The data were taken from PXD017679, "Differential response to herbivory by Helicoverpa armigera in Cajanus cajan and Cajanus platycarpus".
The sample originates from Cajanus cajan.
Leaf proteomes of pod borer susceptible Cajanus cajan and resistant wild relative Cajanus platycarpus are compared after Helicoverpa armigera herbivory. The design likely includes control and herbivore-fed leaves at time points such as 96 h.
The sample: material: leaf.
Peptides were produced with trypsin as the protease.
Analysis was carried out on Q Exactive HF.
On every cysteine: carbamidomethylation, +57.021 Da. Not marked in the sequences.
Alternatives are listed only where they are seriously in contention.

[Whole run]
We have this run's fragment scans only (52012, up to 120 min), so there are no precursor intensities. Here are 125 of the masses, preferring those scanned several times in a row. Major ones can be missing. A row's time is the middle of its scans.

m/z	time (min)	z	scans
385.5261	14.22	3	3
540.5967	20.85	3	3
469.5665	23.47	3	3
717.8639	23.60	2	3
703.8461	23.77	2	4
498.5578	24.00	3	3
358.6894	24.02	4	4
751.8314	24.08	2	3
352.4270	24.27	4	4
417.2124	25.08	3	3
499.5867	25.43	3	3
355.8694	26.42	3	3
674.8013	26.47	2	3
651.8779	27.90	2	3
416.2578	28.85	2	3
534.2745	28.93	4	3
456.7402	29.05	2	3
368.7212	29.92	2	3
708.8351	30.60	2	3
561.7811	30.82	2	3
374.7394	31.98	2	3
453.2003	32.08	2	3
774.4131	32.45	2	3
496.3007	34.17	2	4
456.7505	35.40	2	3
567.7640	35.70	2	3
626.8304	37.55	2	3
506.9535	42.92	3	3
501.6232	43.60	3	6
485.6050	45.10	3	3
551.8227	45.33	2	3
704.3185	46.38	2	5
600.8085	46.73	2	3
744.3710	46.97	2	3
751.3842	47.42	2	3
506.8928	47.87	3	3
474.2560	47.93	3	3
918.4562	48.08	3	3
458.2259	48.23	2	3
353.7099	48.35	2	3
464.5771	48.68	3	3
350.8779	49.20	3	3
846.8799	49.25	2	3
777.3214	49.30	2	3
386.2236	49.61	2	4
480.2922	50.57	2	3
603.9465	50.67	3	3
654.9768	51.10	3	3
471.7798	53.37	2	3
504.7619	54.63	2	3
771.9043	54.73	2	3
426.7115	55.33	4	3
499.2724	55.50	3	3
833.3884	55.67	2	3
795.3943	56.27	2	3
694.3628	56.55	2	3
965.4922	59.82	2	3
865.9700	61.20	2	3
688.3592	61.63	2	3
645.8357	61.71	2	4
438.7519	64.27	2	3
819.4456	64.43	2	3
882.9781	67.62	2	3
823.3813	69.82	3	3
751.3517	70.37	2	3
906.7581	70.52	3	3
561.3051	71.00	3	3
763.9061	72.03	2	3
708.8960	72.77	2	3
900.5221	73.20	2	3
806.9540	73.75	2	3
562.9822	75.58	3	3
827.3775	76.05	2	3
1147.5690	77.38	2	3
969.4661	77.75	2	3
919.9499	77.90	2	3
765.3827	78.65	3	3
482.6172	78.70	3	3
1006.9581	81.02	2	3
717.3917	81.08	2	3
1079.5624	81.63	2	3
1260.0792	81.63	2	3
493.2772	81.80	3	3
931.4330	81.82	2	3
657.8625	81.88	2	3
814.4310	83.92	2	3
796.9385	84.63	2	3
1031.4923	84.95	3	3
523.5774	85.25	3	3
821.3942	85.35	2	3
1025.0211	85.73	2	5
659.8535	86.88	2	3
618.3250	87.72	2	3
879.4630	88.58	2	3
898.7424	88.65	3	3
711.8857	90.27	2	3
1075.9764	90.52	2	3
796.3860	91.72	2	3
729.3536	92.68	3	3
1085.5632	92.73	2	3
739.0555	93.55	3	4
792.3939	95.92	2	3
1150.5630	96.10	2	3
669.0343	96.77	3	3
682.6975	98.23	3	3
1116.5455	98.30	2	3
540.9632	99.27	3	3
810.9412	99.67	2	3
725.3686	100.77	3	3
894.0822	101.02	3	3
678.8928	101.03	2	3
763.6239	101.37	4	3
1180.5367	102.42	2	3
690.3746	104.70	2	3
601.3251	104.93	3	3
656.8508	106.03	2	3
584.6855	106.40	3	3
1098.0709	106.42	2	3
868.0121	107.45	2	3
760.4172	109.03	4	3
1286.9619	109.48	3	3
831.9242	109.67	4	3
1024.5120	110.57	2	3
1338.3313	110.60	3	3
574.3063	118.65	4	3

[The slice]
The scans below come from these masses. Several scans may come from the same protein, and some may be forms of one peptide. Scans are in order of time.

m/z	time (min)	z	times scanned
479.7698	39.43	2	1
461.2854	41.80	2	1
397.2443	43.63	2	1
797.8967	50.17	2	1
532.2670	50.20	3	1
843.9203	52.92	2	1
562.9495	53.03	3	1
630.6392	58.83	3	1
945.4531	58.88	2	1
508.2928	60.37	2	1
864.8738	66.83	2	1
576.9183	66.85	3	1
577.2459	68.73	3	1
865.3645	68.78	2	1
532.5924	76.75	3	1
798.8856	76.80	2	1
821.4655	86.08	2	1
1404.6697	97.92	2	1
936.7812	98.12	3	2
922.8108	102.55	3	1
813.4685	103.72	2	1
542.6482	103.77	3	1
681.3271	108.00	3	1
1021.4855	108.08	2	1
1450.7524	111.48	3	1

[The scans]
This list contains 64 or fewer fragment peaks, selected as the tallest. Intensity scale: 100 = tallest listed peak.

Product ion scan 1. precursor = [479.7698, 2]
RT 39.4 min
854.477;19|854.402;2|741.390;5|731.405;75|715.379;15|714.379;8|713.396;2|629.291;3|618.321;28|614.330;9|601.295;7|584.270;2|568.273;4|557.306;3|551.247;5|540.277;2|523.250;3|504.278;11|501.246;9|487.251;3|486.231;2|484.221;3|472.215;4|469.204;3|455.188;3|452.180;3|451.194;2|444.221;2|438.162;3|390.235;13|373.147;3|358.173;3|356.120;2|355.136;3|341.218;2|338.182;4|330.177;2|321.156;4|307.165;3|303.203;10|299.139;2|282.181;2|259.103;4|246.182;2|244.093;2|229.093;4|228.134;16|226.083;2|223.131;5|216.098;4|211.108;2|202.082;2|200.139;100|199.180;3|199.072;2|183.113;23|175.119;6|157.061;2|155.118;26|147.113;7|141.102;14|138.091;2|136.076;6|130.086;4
Interpretation: NILNNSGVK 99%
Protein: Glutathione reductase (KK1_029054, A0A151S302)
Peak assignments:
200.139  a2+
731.405  y7+
618.321  y6+
228.134  b2+
390.235  y4+
504.278  y5+
303.203  y3+
714.379  y7-NH3+
147.113  y1+
601.295  y6-NH3+
130.086  y1-NH3+
259.103  int NSG
229.093  int NN
373.147  int NNSG
358.173  int NSGV
487.251  y5-NH3+
713.396  y7-H2O+
341.218  b3+
246.182  y2+
202.082  int NS
211.108  b2-NH3+

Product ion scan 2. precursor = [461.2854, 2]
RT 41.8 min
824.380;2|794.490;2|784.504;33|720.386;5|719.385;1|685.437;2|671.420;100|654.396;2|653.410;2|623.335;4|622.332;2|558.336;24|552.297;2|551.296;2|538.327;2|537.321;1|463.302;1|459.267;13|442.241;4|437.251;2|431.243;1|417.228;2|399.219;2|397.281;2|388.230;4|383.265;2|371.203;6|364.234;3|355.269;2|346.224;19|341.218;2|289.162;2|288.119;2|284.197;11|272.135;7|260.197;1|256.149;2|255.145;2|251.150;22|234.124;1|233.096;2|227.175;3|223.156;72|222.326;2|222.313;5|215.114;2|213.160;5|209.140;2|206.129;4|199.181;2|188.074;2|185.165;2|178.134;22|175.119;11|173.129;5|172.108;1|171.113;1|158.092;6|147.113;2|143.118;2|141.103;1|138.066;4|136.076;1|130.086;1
Interpretation: HILVAVGGR 99%
Protein: Glutathione reductase (KK1_029054, A0A151S302)
Peak assignments:
671.420  y7+
223.156  a2+
784.504  y8+
558.336  y6+
251.150  b2+
346.224  b3-H2O+
459.267  y5+
175.119  y1+
284.197  int LVA
272.135  y3-NH3+
158.092  y1-NH3+
371.203  y4-NH3+
213.160  int LV
442.241  y5-NH3+
388.230  y4+
364.234  b3+
227.175  int IL
654.396  y7-NH3+
289.162  y3+
185.165  int LV-CO
215.114  y2-NH3+
143.118  int VA-CO
383.265  int LVAV
199.181  int IL-CO
397.281  int ILVA
171.113  int VA
463.302  b4+

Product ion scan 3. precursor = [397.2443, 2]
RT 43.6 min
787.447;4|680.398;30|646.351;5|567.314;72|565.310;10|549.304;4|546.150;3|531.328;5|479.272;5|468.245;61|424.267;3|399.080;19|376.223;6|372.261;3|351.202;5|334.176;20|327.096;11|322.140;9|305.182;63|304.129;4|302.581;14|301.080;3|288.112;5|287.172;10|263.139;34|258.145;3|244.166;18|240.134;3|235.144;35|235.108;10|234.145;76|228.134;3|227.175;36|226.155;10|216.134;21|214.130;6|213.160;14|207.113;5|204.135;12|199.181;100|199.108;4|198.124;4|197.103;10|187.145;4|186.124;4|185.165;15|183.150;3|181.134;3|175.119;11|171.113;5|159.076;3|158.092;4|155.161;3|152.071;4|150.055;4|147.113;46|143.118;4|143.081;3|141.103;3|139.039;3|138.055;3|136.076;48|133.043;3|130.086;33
Interpretation: LLVYASK 99%
Protein: Glutathione reductase (KK1_029054, A0A151S302)
Peak assignments:
199.181  a2+
234.145  y2+
567.314  y5+
305.182  y3+
468.245  y4+
136.076  imm Y
147.113  y1+
227.175  b2+
235.144  int VY-CO
263.139  int VY
130.086  y1-NH3+
680.398  y6+
216.134  y2-H2O+
334.176  int VYA
185.165  int LV-CO
213.160  int LV
287.172  y3-H2O+
235.108  int YA
322.140  int YAS
376.223  int LVY
207.113  int YA-CO
304.129  int YAS-H2O
549.304  y5-H2O+
159.076  int AS

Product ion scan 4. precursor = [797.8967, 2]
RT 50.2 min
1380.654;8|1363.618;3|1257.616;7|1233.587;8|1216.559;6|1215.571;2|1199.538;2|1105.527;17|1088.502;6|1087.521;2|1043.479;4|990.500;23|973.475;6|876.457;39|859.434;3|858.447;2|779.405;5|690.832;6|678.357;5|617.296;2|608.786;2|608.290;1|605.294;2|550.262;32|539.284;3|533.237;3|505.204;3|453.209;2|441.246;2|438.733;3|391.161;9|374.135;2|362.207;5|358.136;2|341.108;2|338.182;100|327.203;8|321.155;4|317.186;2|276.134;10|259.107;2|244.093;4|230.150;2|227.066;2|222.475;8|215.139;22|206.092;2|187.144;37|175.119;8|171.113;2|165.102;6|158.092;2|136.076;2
Interpretation: TLFQDNPTKPDYR 99%
Protein: Glutathione reductase (KK1_029054, A0A151S302)
Peak assignments:
338.182  y2+
876.457  y7+
187.144  a2+
550.262  y4+
990.500  y8+
215.139  b2+
1105.527  y9+
276.134  int FQ
391.161  int FQD
1233.587  y10+
175.119  y1+
327.203  int PTK
1380.654  y11+
1257.616  b11+
1216.559  y10-NH3+
973.475  y8-NH3+
690.832  y11++
1088.502  y9-NH3+
779.405  y6+
678.357  y5+
362.207  b3+
321.155  y2-NH3+
244.093  int QD
1363.618  y11-NH3+
539.284  int PTKPD
438.733  y7++
533.237  y4-NH3+
505.204  int FQDN
859.434  y7-NH3+
608.786  y10-NH3++
358.136  int QDN
617.296  y10++
605.294  b5+
453.209  y3+
230.150  int TK
858.447  y7-H2O+
136.076  imm Y
158.092  y1-NH3+
1087.521  y9-H2O+
441.246  int NPTK
1215.571  y10-H2O+
608.290  y10-H2O++

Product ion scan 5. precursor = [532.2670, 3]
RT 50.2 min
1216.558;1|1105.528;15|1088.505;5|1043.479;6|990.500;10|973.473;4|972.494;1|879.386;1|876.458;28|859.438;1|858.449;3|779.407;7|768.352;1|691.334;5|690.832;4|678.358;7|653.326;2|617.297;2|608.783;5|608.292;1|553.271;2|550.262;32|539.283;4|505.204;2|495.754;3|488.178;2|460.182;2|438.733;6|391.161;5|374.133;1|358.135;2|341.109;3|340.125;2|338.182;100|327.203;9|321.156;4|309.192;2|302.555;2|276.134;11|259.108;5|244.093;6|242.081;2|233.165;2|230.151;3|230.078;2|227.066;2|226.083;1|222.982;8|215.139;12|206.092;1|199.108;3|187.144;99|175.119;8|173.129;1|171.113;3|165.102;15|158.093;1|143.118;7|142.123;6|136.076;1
Same neutral mass as scan 4, in a different charge state and at about the same time. Shared peaks include that scan's y5+, y6+, y7+, y7++, y8+, y9+, y10++ and y11++.
Interpretation: TLFQDNPTKPDYR 99%
Protein: Glutathione reductase (KK1_029054, A0A151S302)
Peak assignments:
338.182  y2+
187.144  a2+
550.262  y4+
876.458  y7+
1105.528  y9+
215.139  b2+
276.134  int FQ
990.500  y8+
327.203  int PTK
175.119  y1+
678.358  y5+
779.407  y6+
244.093  int QD
438.733  y7++
1088.505  y9-NH3+
691.334  y11++ isotope
391.161  int FQD
608.783  y10-NH3++
539.283  int PTKPD
690.832  y11++
321.156  y2-NH3+
973.473  y8-NH3+
495.754  y8++
858.449  y7-H2O+
199.108  int PT
230.151  int TK
171.113  int PT-CO
553.271  y9++
358.135  int QDN
617.297  y10++
230.078  int DN
505.204  int FQDN
309.192  int PTK-H2O
158.093  y1-NH3+
136.076  imm Y
608.292  y10-H2O++
1216.558  y10-NH3+
859.438  y7-NH3+
972.494  y8-H2O+

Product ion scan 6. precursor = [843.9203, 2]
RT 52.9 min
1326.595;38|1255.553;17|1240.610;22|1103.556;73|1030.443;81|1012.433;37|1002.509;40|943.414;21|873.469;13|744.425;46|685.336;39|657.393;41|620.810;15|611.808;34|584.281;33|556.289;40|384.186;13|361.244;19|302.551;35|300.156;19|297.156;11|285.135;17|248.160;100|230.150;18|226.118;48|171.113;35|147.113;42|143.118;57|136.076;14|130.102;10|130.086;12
Interpretation: GIEFHTEESPQAITK 99%
Protein: Glutathione reductase (KK1_029054, A0A151S302)
Peak assignments:
248.160  y2+
1030.443  b9+
1103.556  y10+
143.118  a2+
226.118  int PQ
744.425  y7+
147.113  y1+
657.393  y6+
556.289  a5+
1002.509  y9+
685.336  b6+
1326.595  b12+
1012.433  b9-H2O+
171.113  b2+
611.808  y11-H2O++
584.281  b5+
1240.610  y11+
943.414  b8+
300.156  b3+
361.244  y3+
230.150  y2-H2O+
285.135  int FH
1255.553  b11+
620.810  y11++
384.186  int SPQA
873.469  y8+
130.086  y1-NH3+
297.156  int PQA

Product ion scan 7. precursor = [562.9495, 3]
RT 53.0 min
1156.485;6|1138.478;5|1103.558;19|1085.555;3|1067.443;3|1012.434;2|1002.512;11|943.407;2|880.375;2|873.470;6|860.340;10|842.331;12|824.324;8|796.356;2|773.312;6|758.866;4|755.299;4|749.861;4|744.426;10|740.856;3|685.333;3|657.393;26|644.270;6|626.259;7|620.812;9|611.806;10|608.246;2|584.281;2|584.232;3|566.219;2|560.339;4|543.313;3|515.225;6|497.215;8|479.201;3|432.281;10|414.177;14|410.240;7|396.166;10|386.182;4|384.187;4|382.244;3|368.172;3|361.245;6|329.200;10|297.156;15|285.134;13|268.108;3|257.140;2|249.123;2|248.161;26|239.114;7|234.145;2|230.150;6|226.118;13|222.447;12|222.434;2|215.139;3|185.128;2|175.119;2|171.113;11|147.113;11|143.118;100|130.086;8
Same neutral mass as scan 6, in a different charge state and at about the same time. Shared peaks include that scan's y2+, y3+, y6+, y7+, y8+, y9+, y10+ and y11++.
Interpretation: GIEFHTEESPQAITK 99%
Protein: Glutathione reductase (KK1_029054, A0A151S302)
Peak assignments:
143.118  a2+
657.393  y6+
248.161  y2+
1103.558  y10+
297.156  int PQA
414.177  int EFH
226.118  int PQ
285.134  int FH
171.113  b2+
1002.512  y9+
147.113  y1+
611.806  y11-H2O++
744.426  y7+
329.200  y6++
432.281  y4+
396.166  int EFH-H2O
620.812  y11++
130.086  y1-NH3+
239.114  int HT
410.240  int PQAI
361.245  y3+
230.150  y2-H2O+
515.225  int EFHT
873.470  y8+
384.187  int SPQA
560.339  y5+
749.861  y13-H2O++
758.866  y13++
386.182  int FHT
368.172  int FHT-H2O
543.313  y5-NH3+
215.139  int IT
685.333  b6+
1085.555  y10-H2O+
943.407  b8+
257.140  int FH-CO
185.128  int AI
796.356  b7-H2O+
584.281  b5+
1012.434  b9-H2O+

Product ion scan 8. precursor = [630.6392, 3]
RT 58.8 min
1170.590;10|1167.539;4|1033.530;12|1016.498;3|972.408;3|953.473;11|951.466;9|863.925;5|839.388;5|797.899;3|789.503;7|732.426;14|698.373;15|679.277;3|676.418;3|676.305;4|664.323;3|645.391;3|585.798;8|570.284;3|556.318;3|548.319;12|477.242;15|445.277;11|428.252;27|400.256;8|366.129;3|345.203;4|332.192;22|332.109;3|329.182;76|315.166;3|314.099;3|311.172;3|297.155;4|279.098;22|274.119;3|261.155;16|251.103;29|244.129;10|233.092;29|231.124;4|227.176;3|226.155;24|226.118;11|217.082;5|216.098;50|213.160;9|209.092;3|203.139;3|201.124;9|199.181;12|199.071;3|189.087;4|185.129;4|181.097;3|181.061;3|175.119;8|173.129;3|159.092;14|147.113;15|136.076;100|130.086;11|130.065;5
Interpretation: YDSEPKHDWSSLIANK 99%
Protein: Glutathione reductase (KK1_029054, A0A151S302)
Peak assignments:
136.076  imm Y
251.103  a2+
428.252  y4-NH3+
226.155  int PK
332.192  y3+
279.098  b2+
261.155  y2+
147.113  y1+
698.373  y12++
159.092  imm W
732.426  y7+
1033.530  y9+
199.181  int LI-CO
130.086  y1-NH3+
445.277  y4+
244.129  y2-NH3+
1170.590  y10+
201.124  int SL
585.798  y10++
217.082  int SE
863.925  y15++
185.129  int IA
189.087  int SE-CO
199.071  int SE-H2O
1016.498  y9-NH3+
332.109  int DSE
314.099  int DSE-H2O
645.391  y6+
972.408  b8+
315.166  y3-NH3+
797.899  y14-NH3++
227.176  int LI
664.323  int PKHDW
274.119  int WS
173.129  int SL-CO
366.129  b3+

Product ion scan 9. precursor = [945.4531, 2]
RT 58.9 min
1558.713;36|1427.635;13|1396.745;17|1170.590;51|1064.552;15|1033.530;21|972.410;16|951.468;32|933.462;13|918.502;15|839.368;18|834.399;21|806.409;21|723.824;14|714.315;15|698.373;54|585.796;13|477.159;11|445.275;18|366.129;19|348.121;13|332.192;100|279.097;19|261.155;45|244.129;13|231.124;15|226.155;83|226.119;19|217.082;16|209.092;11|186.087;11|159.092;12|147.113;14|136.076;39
Same neutral mass as scan 8, in a different charge state and at about the same time. Shared peaks include scan 8's y1+, y2+, y3+, y4+, y9+, y10+, y10++ and y12++.
Interpretation: YDSEPKHDWSSLIANK 99%
Protein: Glutathione reductase (KK1_029054, A0A151S302)
Peak assignments:
332.192  y3+
226.155  int PK
698.373  y12++
1170.590  y10+
261.155  y2+
136.076  imm Y
1558.713  b13+
806.409  y14++
1033.530  y9+
279.097  b2+
366.129  b3+
839.368  b7-H2O+
445.275  y4+
972.410  b8+
217.082  int SE
918.502  y8+
714.315  b12-H2O++
147.113  y1+
348.121  b3-H2O+
585.796  y10++
244.129  y2-NH3+
159.092  imm W
477.159  b4-H2O+
186.087  int AN

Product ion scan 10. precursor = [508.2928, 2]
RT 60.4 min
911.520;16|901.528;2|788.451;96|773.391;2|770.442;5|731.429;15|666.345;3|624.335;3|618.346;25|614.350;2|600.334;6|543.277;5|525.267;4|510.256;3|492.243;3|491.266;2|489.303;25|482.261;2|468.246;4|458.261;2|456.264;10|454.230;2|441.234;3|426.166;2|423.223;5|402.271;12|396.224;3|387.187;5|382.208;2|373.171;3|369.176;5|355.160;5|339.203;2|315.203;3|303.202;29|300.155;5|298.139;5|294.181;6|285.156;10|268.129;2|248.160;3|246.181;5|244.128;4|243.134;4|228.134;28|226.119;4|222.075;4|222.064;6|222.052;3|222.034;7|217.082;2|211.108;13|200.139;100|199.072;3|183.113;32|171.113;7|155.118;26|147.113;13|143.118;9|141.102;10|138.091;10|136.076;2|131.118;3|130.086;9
Interpretation: NLGLESVGVK 99%
Protein: Glutathione reductase (KK1_029054, A0A151S302)
Peak assignments:
200.139  a2+
788.451  y8+
303.202  y3+
228.134  b2+
489.303  y5+
618.346  y6+
731.429  y7+
211.108  b2-NH3+
147.113  y1+
402.271  y4+
285.156  b3+
130.086  y1-NH3+
143.118  int LG-CO
171.113  int LG
600.334  y6-H2O+
300.155  int GLE
387.187  int GLES
770.442  y8-H2O+
246.181  y2+
226.119  int SVG-H2O
244.128  int SVG
243.134  int LE
510.256  b5-NH3+
373.171  int ESVG
199.072  int ES-H2O
268.129  b3-NH3+
217.082  int ES
901.528  y9+

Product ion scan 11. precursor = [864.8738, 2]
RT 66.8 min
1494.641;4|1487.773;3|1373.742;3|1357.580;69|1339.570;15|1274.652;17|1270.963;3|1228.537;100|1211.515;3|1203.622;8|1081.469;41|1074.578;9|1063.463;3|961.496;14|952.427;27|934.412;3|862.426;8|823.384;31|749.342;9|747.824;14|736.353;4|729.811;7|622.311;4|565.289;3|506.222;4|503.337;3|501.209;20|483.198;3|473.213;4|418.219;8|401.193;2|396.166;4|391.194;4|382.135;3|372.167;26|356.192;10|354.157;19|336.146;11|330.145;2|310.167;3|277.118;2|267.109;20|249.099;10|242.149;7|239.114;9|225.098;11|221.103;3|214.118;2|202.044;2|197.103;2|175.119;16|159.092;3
Interpretation: FSHEFEESNGFGWR 99%
Protein: Glutathione reductase (KK1_029054, A0A151S302)
Peak assignments:
1228.537  y10+
1357.580  y11+
1081.469  y9+
823.384  y7+
952.427  y8+
372.167  b3+
501.209  b4+
267.109  int HE
354.157  b3-H2O+
175.119  y1+
1339.570  y11-H2O+
747.824  y12++
225.098  int SH
249.099  int HE-H2O
239.114  int HE-CO
418.219  y3+
622.311  y5+
736.353  y6+
473.213  a4+
1494.641  y12+
1063.463  y9-H2O+
483.198  b4-H2O+
565.289  y4+
159.092  imm W
1211.515  y10-NH3+
934.412  y8-H2O+
277.118  int EF
401.193  y3-NH3+
197.103  int SH-CO

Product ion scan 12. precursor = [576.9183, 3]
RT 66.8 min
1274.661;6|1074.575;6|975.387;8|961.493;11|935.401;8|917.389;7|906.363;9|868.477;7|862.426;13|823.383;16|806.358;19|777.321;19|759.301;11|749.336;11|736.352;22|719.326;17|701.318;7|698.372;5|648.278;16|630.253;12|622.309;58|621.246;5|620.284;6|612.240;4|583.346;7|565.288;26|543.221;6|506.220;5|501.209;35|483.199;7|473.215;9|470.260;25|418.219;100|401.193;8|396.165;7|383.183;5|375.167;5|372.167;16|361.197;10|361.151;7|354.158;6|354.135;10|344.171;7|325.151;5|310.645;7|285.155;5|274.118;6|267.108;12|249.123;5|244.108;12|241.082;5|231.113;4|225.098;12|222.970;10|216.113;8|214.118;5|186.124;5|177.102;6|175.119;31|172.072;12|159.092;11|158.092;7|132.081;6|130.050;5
Same neutral mass as scan 11, at another charge and at about the same time. Shared peaks include scan 11's b3+, b4+, y1+, y3+, y4+, y5+, y6+ and y7+.
Interpretation: FSHEFEESNGFGWR 99%
Protein: Glutathione reductase (KK1_029054, A0A151S302)
Peak assignments:
418.219  y3+
622.309  y5+
501.209  b4+
175.119  y1+
565.288  y4+
736.352  y6+
806.358  y7-NH3+
777.321  b6+
719.326  y6-NH3+
648.278  b5+
823.383  y7+
372.167  b3+
267.108  int HE
225.098  int SH
244.108  int GW
172.072  int NG
159.092  imm W
361.197  y2+
906.363  b7+
473.215  a4+
401.193  y3-NH3+
935.401  y8-NH3+
216.113  int GW-CO
975.387  b8-H2O+
483.199  b4-H2O+
344.171  a3+
158.092  y1-NH3+
620.284  a5+
354.158  b3-H2O+
543.221  int HEFE

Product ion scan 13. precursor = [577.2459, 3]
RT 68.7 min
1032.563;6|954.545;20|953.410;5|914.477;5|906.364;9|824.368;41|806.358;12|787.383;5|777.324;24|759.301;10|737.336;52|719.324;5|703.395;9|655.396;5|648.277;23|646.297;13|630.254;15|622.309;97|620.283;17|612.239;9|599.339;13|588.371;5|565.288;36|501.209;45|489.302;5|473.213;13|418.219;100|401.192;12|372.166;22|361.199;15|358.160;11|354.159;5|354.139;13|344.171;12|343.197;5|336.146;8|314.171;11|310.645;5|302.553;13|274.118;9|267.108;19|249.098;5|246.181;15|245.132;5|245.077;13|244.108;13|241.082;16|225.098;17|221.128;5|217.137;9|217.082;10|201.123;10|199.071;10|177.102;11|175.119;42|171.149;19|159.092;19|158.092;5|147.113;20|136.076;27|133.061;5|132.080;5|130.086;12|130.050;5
Relative to scan 12, this peptide measures about 0.98 Da heavier. The peaks in common include that scan's b5+, b6+, b7+, y1+, y2+, y3+, y4+ and y5+. Moved by the same mass: that scan's y6+ to 737.336, y7+ to 824.368.
Interpretation: FSHEFEESN[+0.9840]GFGWR 99%
Protein: Glutathione reductase (KK1_029054, A0A151S302)
Peak assignments:
418.219  y3+
622.309  y5+
737.336  y6+
501.209  b4+
175.119  y1+
824.368  y7+
565.288  y4+
777.324  b6+
648.277  b5+
372.166  b3+
159.092  imm W
267.108  int HE
620.283  a5+
225.098  int SH
361.199  y2+
473.213  a4+
244.108  int GW
354.139  int SHE
806.358  y7-H2O+
344.171  a3+
401.192  y3-NH3+
217.082  int ES
199.071  int ES-H2O
906.364  b7+
953.410  y8+
158.092  y1-NH3+
249.098  int HE-H2O
354.159  b3-H2O+

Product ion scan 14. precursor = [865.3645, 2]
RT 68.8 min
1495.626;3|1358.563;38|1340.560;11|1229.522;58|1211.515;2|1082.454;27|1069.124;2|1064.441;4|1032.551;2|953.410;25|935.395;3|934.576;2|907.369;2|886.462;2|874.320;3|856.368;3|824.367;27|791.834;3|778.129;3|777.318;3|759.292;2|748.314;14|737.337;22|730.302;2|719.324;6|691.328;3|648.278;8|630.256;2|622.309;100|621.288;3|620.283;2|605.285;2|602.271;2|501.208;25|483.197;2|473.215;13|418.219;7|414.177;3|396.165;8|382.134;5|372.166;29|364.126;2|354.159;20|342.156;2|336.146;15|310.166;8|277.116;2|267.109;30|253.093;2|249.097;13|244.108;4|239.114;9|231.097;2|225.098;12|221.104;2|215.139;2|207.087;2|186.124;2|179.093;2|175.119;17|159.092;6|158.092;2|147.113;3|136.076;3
The same neutral mass as scan 13, at another charge and at about the same time. Recurring here: that scan's b5+, b6+, y1+, y3+, y5+, y6+, y7+ and y8+.
Interpretation: FSHEFEESN[+0.9840]GFGWR 99%
Protein: Glutathione reductase (KK1_029054, A0A151S302)
Peak assignments:
622.309  y5+
1229.522  y10+
1358.563  y11+
267.109  int HE
372.166  b3+
1082.454  y9+
824.367  y7+
953.410  y8+
501.208  b4+
737.337  y6+
354.159  b3-H2O+
175.119  y1+
748.314  y12++
249.097  int HE-H2O
473.215  a4+
225.098  int SH
1340.560  y11-H2O+
239.114  int HE-CO
396.165  int HEF-H2O
648.278  b5+
418.219  y3+
159.092  imm W
244.108  int GW
1064.441  y9-H2O+
935.395  y8-H2O+
414.177  int HEF
777.318  b6+
856.368  parent-H2O++
1495.626  y12+
791.834  y13++
620.283  a5+
277.116  int EF
1211.515  y10-H2O+
158.092  y1-NH3+
605.285  y5-NH3+
207.087  int SH-H2O
483.197  b4-H2O+

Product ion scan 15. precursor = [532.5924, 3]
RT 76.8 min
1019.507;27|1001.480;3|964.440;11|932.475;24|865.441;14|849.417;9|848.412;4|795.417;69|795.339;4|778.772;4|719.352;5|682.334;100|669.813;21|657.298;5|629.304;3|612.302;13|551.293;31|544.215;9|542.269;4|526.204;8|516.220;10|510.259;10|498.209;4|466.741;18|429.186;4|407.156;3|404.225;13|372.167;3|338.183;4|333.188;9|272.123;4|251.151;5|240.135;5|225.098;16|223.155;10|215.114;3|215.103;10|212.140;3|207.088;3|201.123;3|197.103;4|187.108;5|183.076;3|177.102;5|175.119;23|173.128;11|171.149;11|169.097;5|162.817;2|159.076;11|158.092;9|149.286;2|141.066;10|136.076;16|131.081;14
Interpretation: GTVDGFSHIMFATGR 99%
Protein: Glutathione reductase (KK1_029054, A0A151S302)
Peak assignments:
682.334  y6+
795.417  y7+
551.293  y5+
1019.507  y9+
932.475  y8+
175.119  y1+
669.813  y12++
466.741  y8++
225.098  int SH
131.081  a2+
404.225  y4+
612.302  y11++
159.076  b2+
173.128  int TV-CO
223.155  int HI-CO
141.066  b2-H2O+
510.259  y9++
215.103  int VD
158.092  y1-NH3+
333.188  y3+
187.108  int VD-CO
251.151  int HI
240.135  b3-H2O+
719.352  y13++
197.103  int SH-CO
338.183  int SHI
429.186  int GFSH
272.123  int VDG
407.156  int DGFS
207.088  int SH-H2O
372.167  int FSH
215.114  y2-NH3+
201.123  int TV

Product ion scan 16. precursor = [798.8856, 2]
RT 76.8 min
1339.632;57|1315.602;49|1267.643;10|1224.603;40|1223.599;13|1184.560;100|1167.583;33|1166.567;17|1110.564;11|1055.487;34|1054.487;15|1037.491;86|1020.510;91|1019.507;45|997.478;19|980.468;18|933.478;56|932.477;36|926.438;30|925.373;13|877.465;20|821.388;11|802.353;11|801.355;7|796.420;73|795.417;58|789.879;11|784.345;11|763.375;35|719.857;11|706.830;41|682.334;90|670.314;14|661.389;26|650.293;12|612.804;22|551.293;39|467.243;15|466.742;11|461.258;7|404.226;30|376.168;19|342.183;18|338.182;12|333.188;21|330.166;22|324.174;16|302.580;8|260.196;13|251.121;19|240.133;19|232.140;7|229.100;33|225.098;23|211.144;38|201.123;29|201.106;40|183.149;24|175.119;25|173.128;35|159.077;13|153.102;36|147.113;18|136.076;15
Interpretation: GTVDGFSHIMFATGR as its M+1 isotope 99%
Protein: Glutathione reductase (KK1_029054, A0A151S302)
Peak assignments:
1020.510  y9+ isotope
682.334  y6+
796.420  y7+ isotope
795.417  y7+
933.478  y8+ isotope
1019.507  y9+
1224.603  y11+ isotope
551.293  y5+
932.477  y8+
404.226  y4+
175.119  y1+
333.188  y3+
240.133  b3-H2O+
1166.567  y10+
467.243  y8++ isotope
159.077  b2+
1223.599  y11+
338.182  int SHI
802.353  b8+ isotope
789.879  parent-NH3++
466.742  y8++
232.140  y2+
801.355  b8+

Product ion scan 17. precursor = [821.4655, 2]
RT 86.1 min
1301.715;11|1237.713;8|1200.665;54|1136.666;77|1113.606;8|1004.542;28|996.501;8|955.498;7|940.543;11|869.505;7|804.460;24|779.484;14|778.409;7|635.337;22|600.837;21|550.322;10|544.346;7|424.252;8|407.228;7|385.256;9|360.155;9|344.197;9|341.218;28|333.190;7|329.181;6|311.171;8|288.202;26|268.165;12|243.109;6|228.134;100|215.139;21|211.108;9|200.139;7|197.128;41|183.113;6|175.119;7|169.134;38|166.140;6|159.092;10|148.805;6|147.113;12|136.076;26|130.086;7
Interpretation: INLTPVALM[+15.9949]EGGALVK 90%
Protein: Glutathione reductase (KK1_029054, A0A151S302)
Peak assignments:
228.134  b2+
1136.666  y12-CH4SO+
1200.665  y12+
1004.542  y10+
341.218  b3+
600.837  y12++
147.113  y1+
268.165  int PVA
1301.715  y13+
940.543  y10-CH4SO+
211.108  b2-NH3+
424.252  b4-H2O+
311.171  int NLT-H2O
1237.713  y13-CH4SO+
130.086  y1-NH3+
869.505  y9-CH4SO+
544.346  y6+
200.139  a2+
329.181  int NLT

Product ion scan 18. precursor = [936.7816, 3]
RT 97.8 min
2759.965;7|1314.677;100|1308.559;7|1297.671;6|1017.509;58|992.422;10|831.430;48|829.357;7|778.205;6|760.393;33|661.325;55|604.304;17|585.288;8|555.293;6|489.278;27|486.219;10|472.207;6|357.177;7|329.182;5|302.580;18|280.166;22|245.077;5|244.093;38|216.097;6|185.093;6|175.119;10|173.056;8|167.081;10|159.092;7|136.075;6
Interpretation: DGAIEVDEYSQTSVPSIWAVGDVTNR 99%
Protein: Glutathione reductase (KK1_029054, A0A151S302)
Peak assignments:
1314.677  y12+
1017.509  y9+
661.325  y6+
831.430  y8+
244.093  b3+
760.393  y7+
489.278  y4+
604.304  y5+
175.119  y1+
992.422  b9+
167.081  int PS-H2O
486.219  b5+
173.056  b2+
585.288  b6+
1308.559  b12+
159.092  imm W
829.357  b8+
357.177  b4+
185.093  int PS
555.293  int PSIWA
136.075  imm Y
216.097  a3+
329.182  a4+
245.077  int DE

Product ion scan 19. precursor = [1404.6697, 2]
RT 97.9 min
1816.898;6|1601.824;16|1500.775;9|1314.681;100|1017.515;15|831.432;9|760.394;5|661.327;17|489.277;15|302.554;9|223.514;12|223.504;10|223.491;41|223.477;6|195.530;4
The same neutral mass as scan 18, in a different charge state and at about the same time. Shared peaks include that scan's y4+, y6+, y7+, y8+, y9+ and y12+.
Interpretation: DGAIEVDEYSQTSVPSIWAVGDVTNR 90%
Protein: Glutathione reductase (KK1_029054, A0A151S302)
Peak assignments:
1314.681  y12+
661.327  y6+
1601.824  y15+
1017.515  y9+
489.277  y4+
831.432  y8+
1500.775  y14+
1816.898  y17+
760.394  y7+

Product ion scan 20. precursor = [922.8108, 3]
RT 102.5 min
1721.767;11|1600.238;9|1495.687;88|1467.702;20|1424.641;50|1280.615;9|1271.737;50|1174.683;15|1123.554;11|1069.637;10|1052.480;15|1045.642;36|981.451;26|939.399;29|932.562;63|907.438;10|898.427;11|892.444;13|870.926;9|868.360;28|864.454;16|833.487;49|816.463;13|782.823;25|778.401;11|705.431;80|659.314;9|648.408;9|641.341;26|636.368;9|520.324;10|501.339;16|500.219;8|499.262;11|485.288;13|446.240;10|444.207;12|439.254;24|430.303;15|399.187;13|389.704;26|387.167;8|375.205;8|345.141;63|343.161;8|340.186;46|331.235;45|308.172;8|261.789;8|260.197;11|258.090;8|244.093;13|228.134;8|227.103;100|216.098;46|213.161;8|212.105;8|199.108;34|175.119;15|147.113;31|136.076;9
Interpretation: TNEVIGLHVCGEDAPEIVQGFAVAIK 99%
Protein: Glutathione reductase (KK1_029054, A0A151S302)
Peak assignments:
227.103  int PE
1495.687  b14+
705.431  y7+
345.141  b3+
932.562  y9+
1424.641  b13+
1271.737  y12+
833.487  y8+
216.098  b2+
340.186  int PEI
331.235  y3+
1045.642  y10+
199.108  int PE-CO
147.113  y1+
439.254  int PEIV
864.454  b8+
501.339  y5+
1174.683  y11+
430.303  y4+
244.093  int NE
816.463  y8-NH3+
444.207  b4+
1721.767  b16+
1123.554  b10+
260.197  y2+
636.368  y12++
648.408  y6+
308.172  int GLH
375.205  int GFAV
228.134  int VQ
343.161  int NEV
213.161  int VI

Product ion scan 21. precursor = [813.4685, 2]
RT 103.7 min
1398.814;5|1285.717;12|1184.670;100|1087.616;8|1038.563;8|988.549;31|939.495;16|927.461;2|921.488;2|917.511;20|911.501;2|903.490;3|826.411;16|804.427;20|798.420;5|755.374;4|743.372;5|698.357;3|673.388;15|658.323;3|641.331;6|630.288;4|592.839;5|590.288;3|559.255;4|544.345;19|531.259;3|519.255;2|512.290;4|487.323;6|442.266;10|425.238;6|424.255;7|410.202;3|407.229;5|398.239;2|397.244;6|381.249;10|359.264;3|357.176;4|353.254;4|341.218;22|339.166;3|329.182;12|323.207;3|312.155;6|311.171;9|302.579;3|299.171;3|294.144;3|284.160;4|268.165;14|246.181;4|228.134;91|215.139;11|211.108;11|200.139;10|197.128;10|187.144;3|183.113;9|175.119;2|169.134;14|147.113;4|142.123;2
Against scan 17, the neutral mass is about 15.99 Da lighter. Shared peaks include scan 17's b2+, b3+, y1+ and y6+. Moved by the same mass, divided by the ion's charge: that scan's y10+ to 988.549, y12+ to 1184.670, y12++ to 592.839, y13+ to 1285.717.
Interpretation: INLTPVALMEGGALVK 99%
Protein: Glutathione reductase (KK1_029054, A0A151S302)
Peak assignments:
1184.670  y12+
228.134  b2+
988.549  y10+
341.218  b3+
804.427  y8+
917.511  y9+
544.345  y6+
673.388  y7+
268.165  int PVA
169.134  int PV-CO
1285.717  y13+
329.182  int NLT
215.139  int LT
211.108  b2-NH3+
197.128  int PV
442.266  b4+
200.139  a2+
381.249  int PVAL
311.171  int NLT-H2O
1087.616  y11+
424.255  b4-H2O+
425.238  b4-NH3+
641.331  int PVALME
487.323  y5+
592.839  y12++
246.181  y2+
147.113  y1+
512.290  int PVALM
187.144  int LT-CO
359.264  y3+
299.171  int GGAL
323.207  b3-H2O+

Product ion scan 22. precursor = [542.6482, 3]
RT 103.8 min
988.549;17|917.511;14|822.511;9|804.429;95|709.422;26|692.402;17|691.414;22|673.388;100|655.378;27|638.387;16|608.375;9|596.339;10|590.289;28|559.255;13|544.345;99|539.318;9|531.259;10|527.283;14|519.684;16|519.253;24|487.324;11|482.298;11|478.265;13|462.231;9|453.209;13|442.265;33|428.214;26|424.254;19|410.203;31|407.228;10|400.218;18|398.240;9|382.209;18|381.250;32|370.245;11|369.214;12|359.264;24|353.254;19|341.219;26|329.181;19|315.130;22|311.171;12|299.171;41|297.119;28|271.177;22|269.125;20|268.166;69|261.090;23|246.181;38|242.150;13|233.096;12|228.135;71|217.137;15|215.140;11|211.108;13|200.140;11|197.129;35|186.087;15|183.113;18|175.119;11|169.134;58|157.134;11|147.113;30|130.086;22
Same neutral mass as scan 21, in a different charge state and at about the same time. Recurring here: that scan's y2+, y3+, y5+, y6+, y7+, y8+, y9+ and y10+.
Interpretation: INLTPVALMEGGALVK 99%
Protein: Glutathione reductase (KK1_029054, A0A151S302)
Peak assignments:
673.388  y7+
544.345  y6+
804.429  y8+
228.135  b2+
268.166  int PVA
169.134  int PV-CO
299.171  int GGAL
246.181  y2+
197.129  int PV
442.265  b4+
381.250  int PVAL
147.113  y1+
655.378  y7-H2O+
709.422  b7+
341.219  b3+
359.264  y3+
261.090  int ME
691.414  b7-H2O+
315.130  int EGGA
130.086  y1-NH3+
329.181  int NLT
424.254  b4-H2O+
988.549  y10+
692.402  b7-NH3+
638.387  b6+
186.087  int GGA
917.511  y9+
242.150  int GAL
211.108  b2-NH3+
233.096  int ME-CO
369.214  int TPVA
311.171  int NLT-H2O
215.140  int LT
200.140  a2+
487.324  y5+
539.318  b5+
822.511  b8+

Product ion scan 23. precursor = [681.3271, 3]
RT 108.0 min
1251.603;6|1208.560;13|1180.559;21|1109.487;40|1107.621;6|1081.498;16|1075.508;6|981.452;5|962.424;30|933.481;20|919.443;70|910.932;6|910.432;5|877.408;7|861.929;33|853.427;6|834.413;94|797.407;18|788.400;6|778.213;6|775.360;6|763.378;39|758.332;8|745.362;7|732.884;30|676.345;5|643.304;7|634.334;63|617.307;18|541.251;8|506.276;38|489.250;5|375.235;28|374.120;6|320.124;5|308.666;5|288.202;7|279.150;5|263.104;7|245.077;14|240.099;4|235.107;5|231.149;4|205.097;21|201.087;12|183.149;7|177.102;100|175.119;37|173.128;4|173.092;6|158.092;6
Interpretation: GFDEEIRDFVAEQMSLR 99%
Protein: Glutathione reductase (KK1_029054, A0A151S302)
Peak assignments:
177.102  a2+
834.413  y7+
919.443  y15++
634.334  y5+
1109.487  b9+
763.378  y6+
506.276  y4+
175.119  y1+
861.929  y14++
962.424  b8+
732.884  y12++
375.235  y3+
205.097  b2+
1180.559  a10+
933.481  y8+
797.407  y13++
617.307  y5-NH3+
1081.498  a9+
245.077  int DE
1208.560  b10+
201.087  int AE
288.202  y2+
263.104  int FD
745.362  y6-H2O+
910.932  y15-NH3++
788.400  y13-H2O++
173.092  int AE-CO
158.092  y1-NH3+
374.120  int DEE
489.250  y4-NH3+
676.345  y11++
320.124  b3+
910.432  y15-H2O++
308.666  y5-H2O++
235.107  int FD-CO

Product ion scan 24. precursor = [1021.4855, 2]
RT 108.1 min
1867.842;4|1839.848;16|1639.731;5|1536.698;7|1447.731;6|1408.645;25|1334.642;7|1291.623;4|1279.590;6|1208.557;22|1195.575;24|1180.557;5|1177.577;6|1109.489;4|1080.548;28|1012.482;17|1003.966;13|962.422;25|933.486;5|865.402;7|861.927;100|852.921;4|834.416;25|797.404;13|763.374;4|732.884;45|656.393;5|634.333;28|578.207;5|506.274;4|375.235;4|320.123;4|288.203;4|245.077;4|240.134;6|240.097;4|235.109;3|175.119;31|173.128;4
The same neutral mass as scan 23, at another charge and at about the same time. Shared peaks include that scan's y4+, y5+, y6+, y7+, y8+, y12++, y13++ and y14++.
Interpretation: GFDEEIRDFVAEQMSLR 99%
Protein: Glutathione reductase (KK1_029054, A0A151S302)
Peak assignments:
861.927  y14++
732.884  y12++
175.119  y1+
634.333  y5+
1080.548  y9+
962.422  b8+
834.416  y7+
1408.645  b12+
1195.575  y10+
1208.557  b10+
1012.482  parent-H2O++
1839.848  a16+
797.404  y13++
1334.642  y11-NH3+
1536.698  b13+
1279.590  b11+
1447.731  y12-NH3+
933.486  y8+
1180.557  a10+
578.207  b5+
245.077  int DE
763.374  y6+
375.235  y3+
852.921  y14-H2O++
1867.842  b16+
1109.489  b9+
320.123  b3+
506.274  y4+
288.203  y2+

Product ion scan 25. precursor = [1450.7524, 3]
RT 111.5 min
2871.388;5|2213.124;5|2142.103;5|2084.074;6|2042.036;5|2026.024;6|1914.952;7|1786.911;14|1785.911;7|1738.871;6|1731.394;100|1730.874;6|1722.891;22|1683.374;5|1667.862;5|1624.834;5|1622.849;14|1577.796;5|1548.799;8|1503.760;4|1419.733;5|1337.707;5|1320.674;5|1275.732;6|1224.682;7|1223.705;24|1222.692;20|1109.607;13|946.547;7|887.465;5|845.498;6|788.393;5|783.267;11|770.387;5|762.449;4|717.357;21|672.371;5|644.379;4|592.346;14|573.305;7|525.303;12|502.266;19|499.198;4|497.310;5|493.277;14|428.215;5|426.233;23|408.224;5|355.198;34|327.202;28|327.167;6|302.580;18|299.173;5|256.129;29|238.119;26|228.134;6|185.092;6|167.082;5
Interpretation: AVPSAVFSQPPIGQVGLTEEQAVQQ[+0.9840]YGDIDIYTANFRPLK as its M+2 isotope 45%; AVPSAVFSQPPIGQVGLTEEQAVQQYGDIDIYTANFRPLK as its M+3 isotope 35%
The extra dalton could be deamidation or an isotope peak.
Protein: Glutathione reductase (KK1_029054, A0A151S302), if the peptide is right
Peak assignments, assuming the first:
1731.394  y31++
355.198  b4+
256.129  int PSA
327.202  a4+
238.119  int PSA-H2O
1223.705  y10+ isotope
426.233  b5+
1222.692  y10+
502.266  int PSAVF
1622.849  y14+
1786.911  y32-NH3++
592.346  int PPIGQV
493.277  int PPIGQ
1109.607  y9+
525.303  b6+
1548.799  y13-NH3+
1785.911  y15+
946.547  y8+
1914.952  y16+
185.092  int PS
228.134  int QV
845.498  y7+
299.173  int IGQ
497.310  a6+
887.465  b9+
408.224  b5-H2O+
1337.707  y11+
672.371  b7+
2142.103  y18+
1577.796  y28++
428.215  int EQAV
167.082  int PS-H2O
2213.124  y19+
644.379  a7+

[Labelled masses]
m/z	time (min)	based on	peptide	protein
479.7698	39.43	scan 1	NILNNSGVK	Glutathione reductase (A0A151S302)
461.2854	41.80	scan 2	HILVAVGGR	Glutathione reductase (A0A151S302)
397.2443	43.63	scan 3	LLVYASK	Glutathione reductase (A0A151S302)
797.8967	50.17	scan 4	TLFQDNPTKPDYR	Glutathione reductase (A0A151S302)
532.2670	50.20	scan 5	TLFQDNPTKPDYR	Glutathione reductase (A0A151S302)
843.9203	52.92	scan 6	GIEFHTEESPQAITK	Glutathione reductase (A0A151S302)
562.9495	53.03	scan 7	GIEFHTEESPQAITK	Glutathione reductase (A0A151S302)
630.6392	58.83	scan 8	YDSEPKHDWSSLIANK	Glutathione reductase (A0A151S302)
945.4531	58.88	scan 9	YDSEPKHDWSSLIANK	Glutathione reductase (A0A151S302)
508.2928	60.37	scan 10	NLGLESVGVK	Glutathione reductase (A0A151S302)
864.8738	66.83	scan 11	FSHEFEESNGFGWR	Glutathione reductase (A0A151S302)
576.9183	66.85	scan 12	FSHEFEESNGFGWR	Glutathione reductase (A0A151S302)
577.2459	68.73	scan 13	FSHEFEESN[+0.9840]GFGWR	Glutathione reductase (A0A151S302)
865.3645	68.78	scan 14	FSHEFEESN[+0.9840]GFGWR	Glutathione reductase (A0A151S302)
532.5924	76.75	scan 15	GTVDGFSHIMFATGR	Glutathione reductase (A0A151S302)
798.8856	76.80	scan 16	GTVDGFSHIMFATGR as its M+1 isotope	Glutathione reductase (A0A151S302)
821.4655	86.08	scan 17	INLTPVALM[+15.9949]EGGALVK	Glutathione reductase (A0A151S302)
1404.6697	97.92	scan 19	DGAIEVDEYSQTSVPSIWAVGDVTNR	Glutathione reductase (A0A151S302)
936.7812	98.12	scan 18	DGAIEVDEYSQTSVPSIWAVGDVTNR	Glutathione reductase (A0A151S302)
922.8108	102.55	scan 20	TNEVIGLHVCGEDAPEIVQGFAVAIK	Glutathione reductase (A0A151S302)
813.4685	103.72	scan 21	INLTPVALMEGGALVK	Glutathione reductase (A0A151S302)
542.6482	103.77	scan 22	INLTPVALMEGGALVK	Glutathione reductase (A0A151S302)
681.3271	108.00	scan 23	GFDEEIRDFVAEQMSLR	Glutathione reductase (A0A151S302)
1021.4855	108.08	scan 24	GFDEEIRDFVAEQMSLR	Glutathione reductase (A0A151S302)
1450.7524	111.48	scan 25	AVPSAVFSQPPIGQVGLTEEQAVQQ[+0.9840]YGDIDIYTANFRPLK as its M+2 isotope (only a guess)	Glutathione reductase (A0A151S302), if the peptide is right

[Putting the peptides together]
- Scans 1, 2, 3, 4, 5, 6, 7, 8, 9, 10, 11, 12, 13, 14, 15, 16, 17, 18, 19, 20, 21, 22, 23 and 24: 13 peptides of Glutathione reductase (KK1_029054, A0A151S302). These scans cover residues 122-158, 171-179, 204-212, 275-306, 319-333, 339-348, 352-406 and 466-491 of its 543 residues. Scan 25 may belong here too.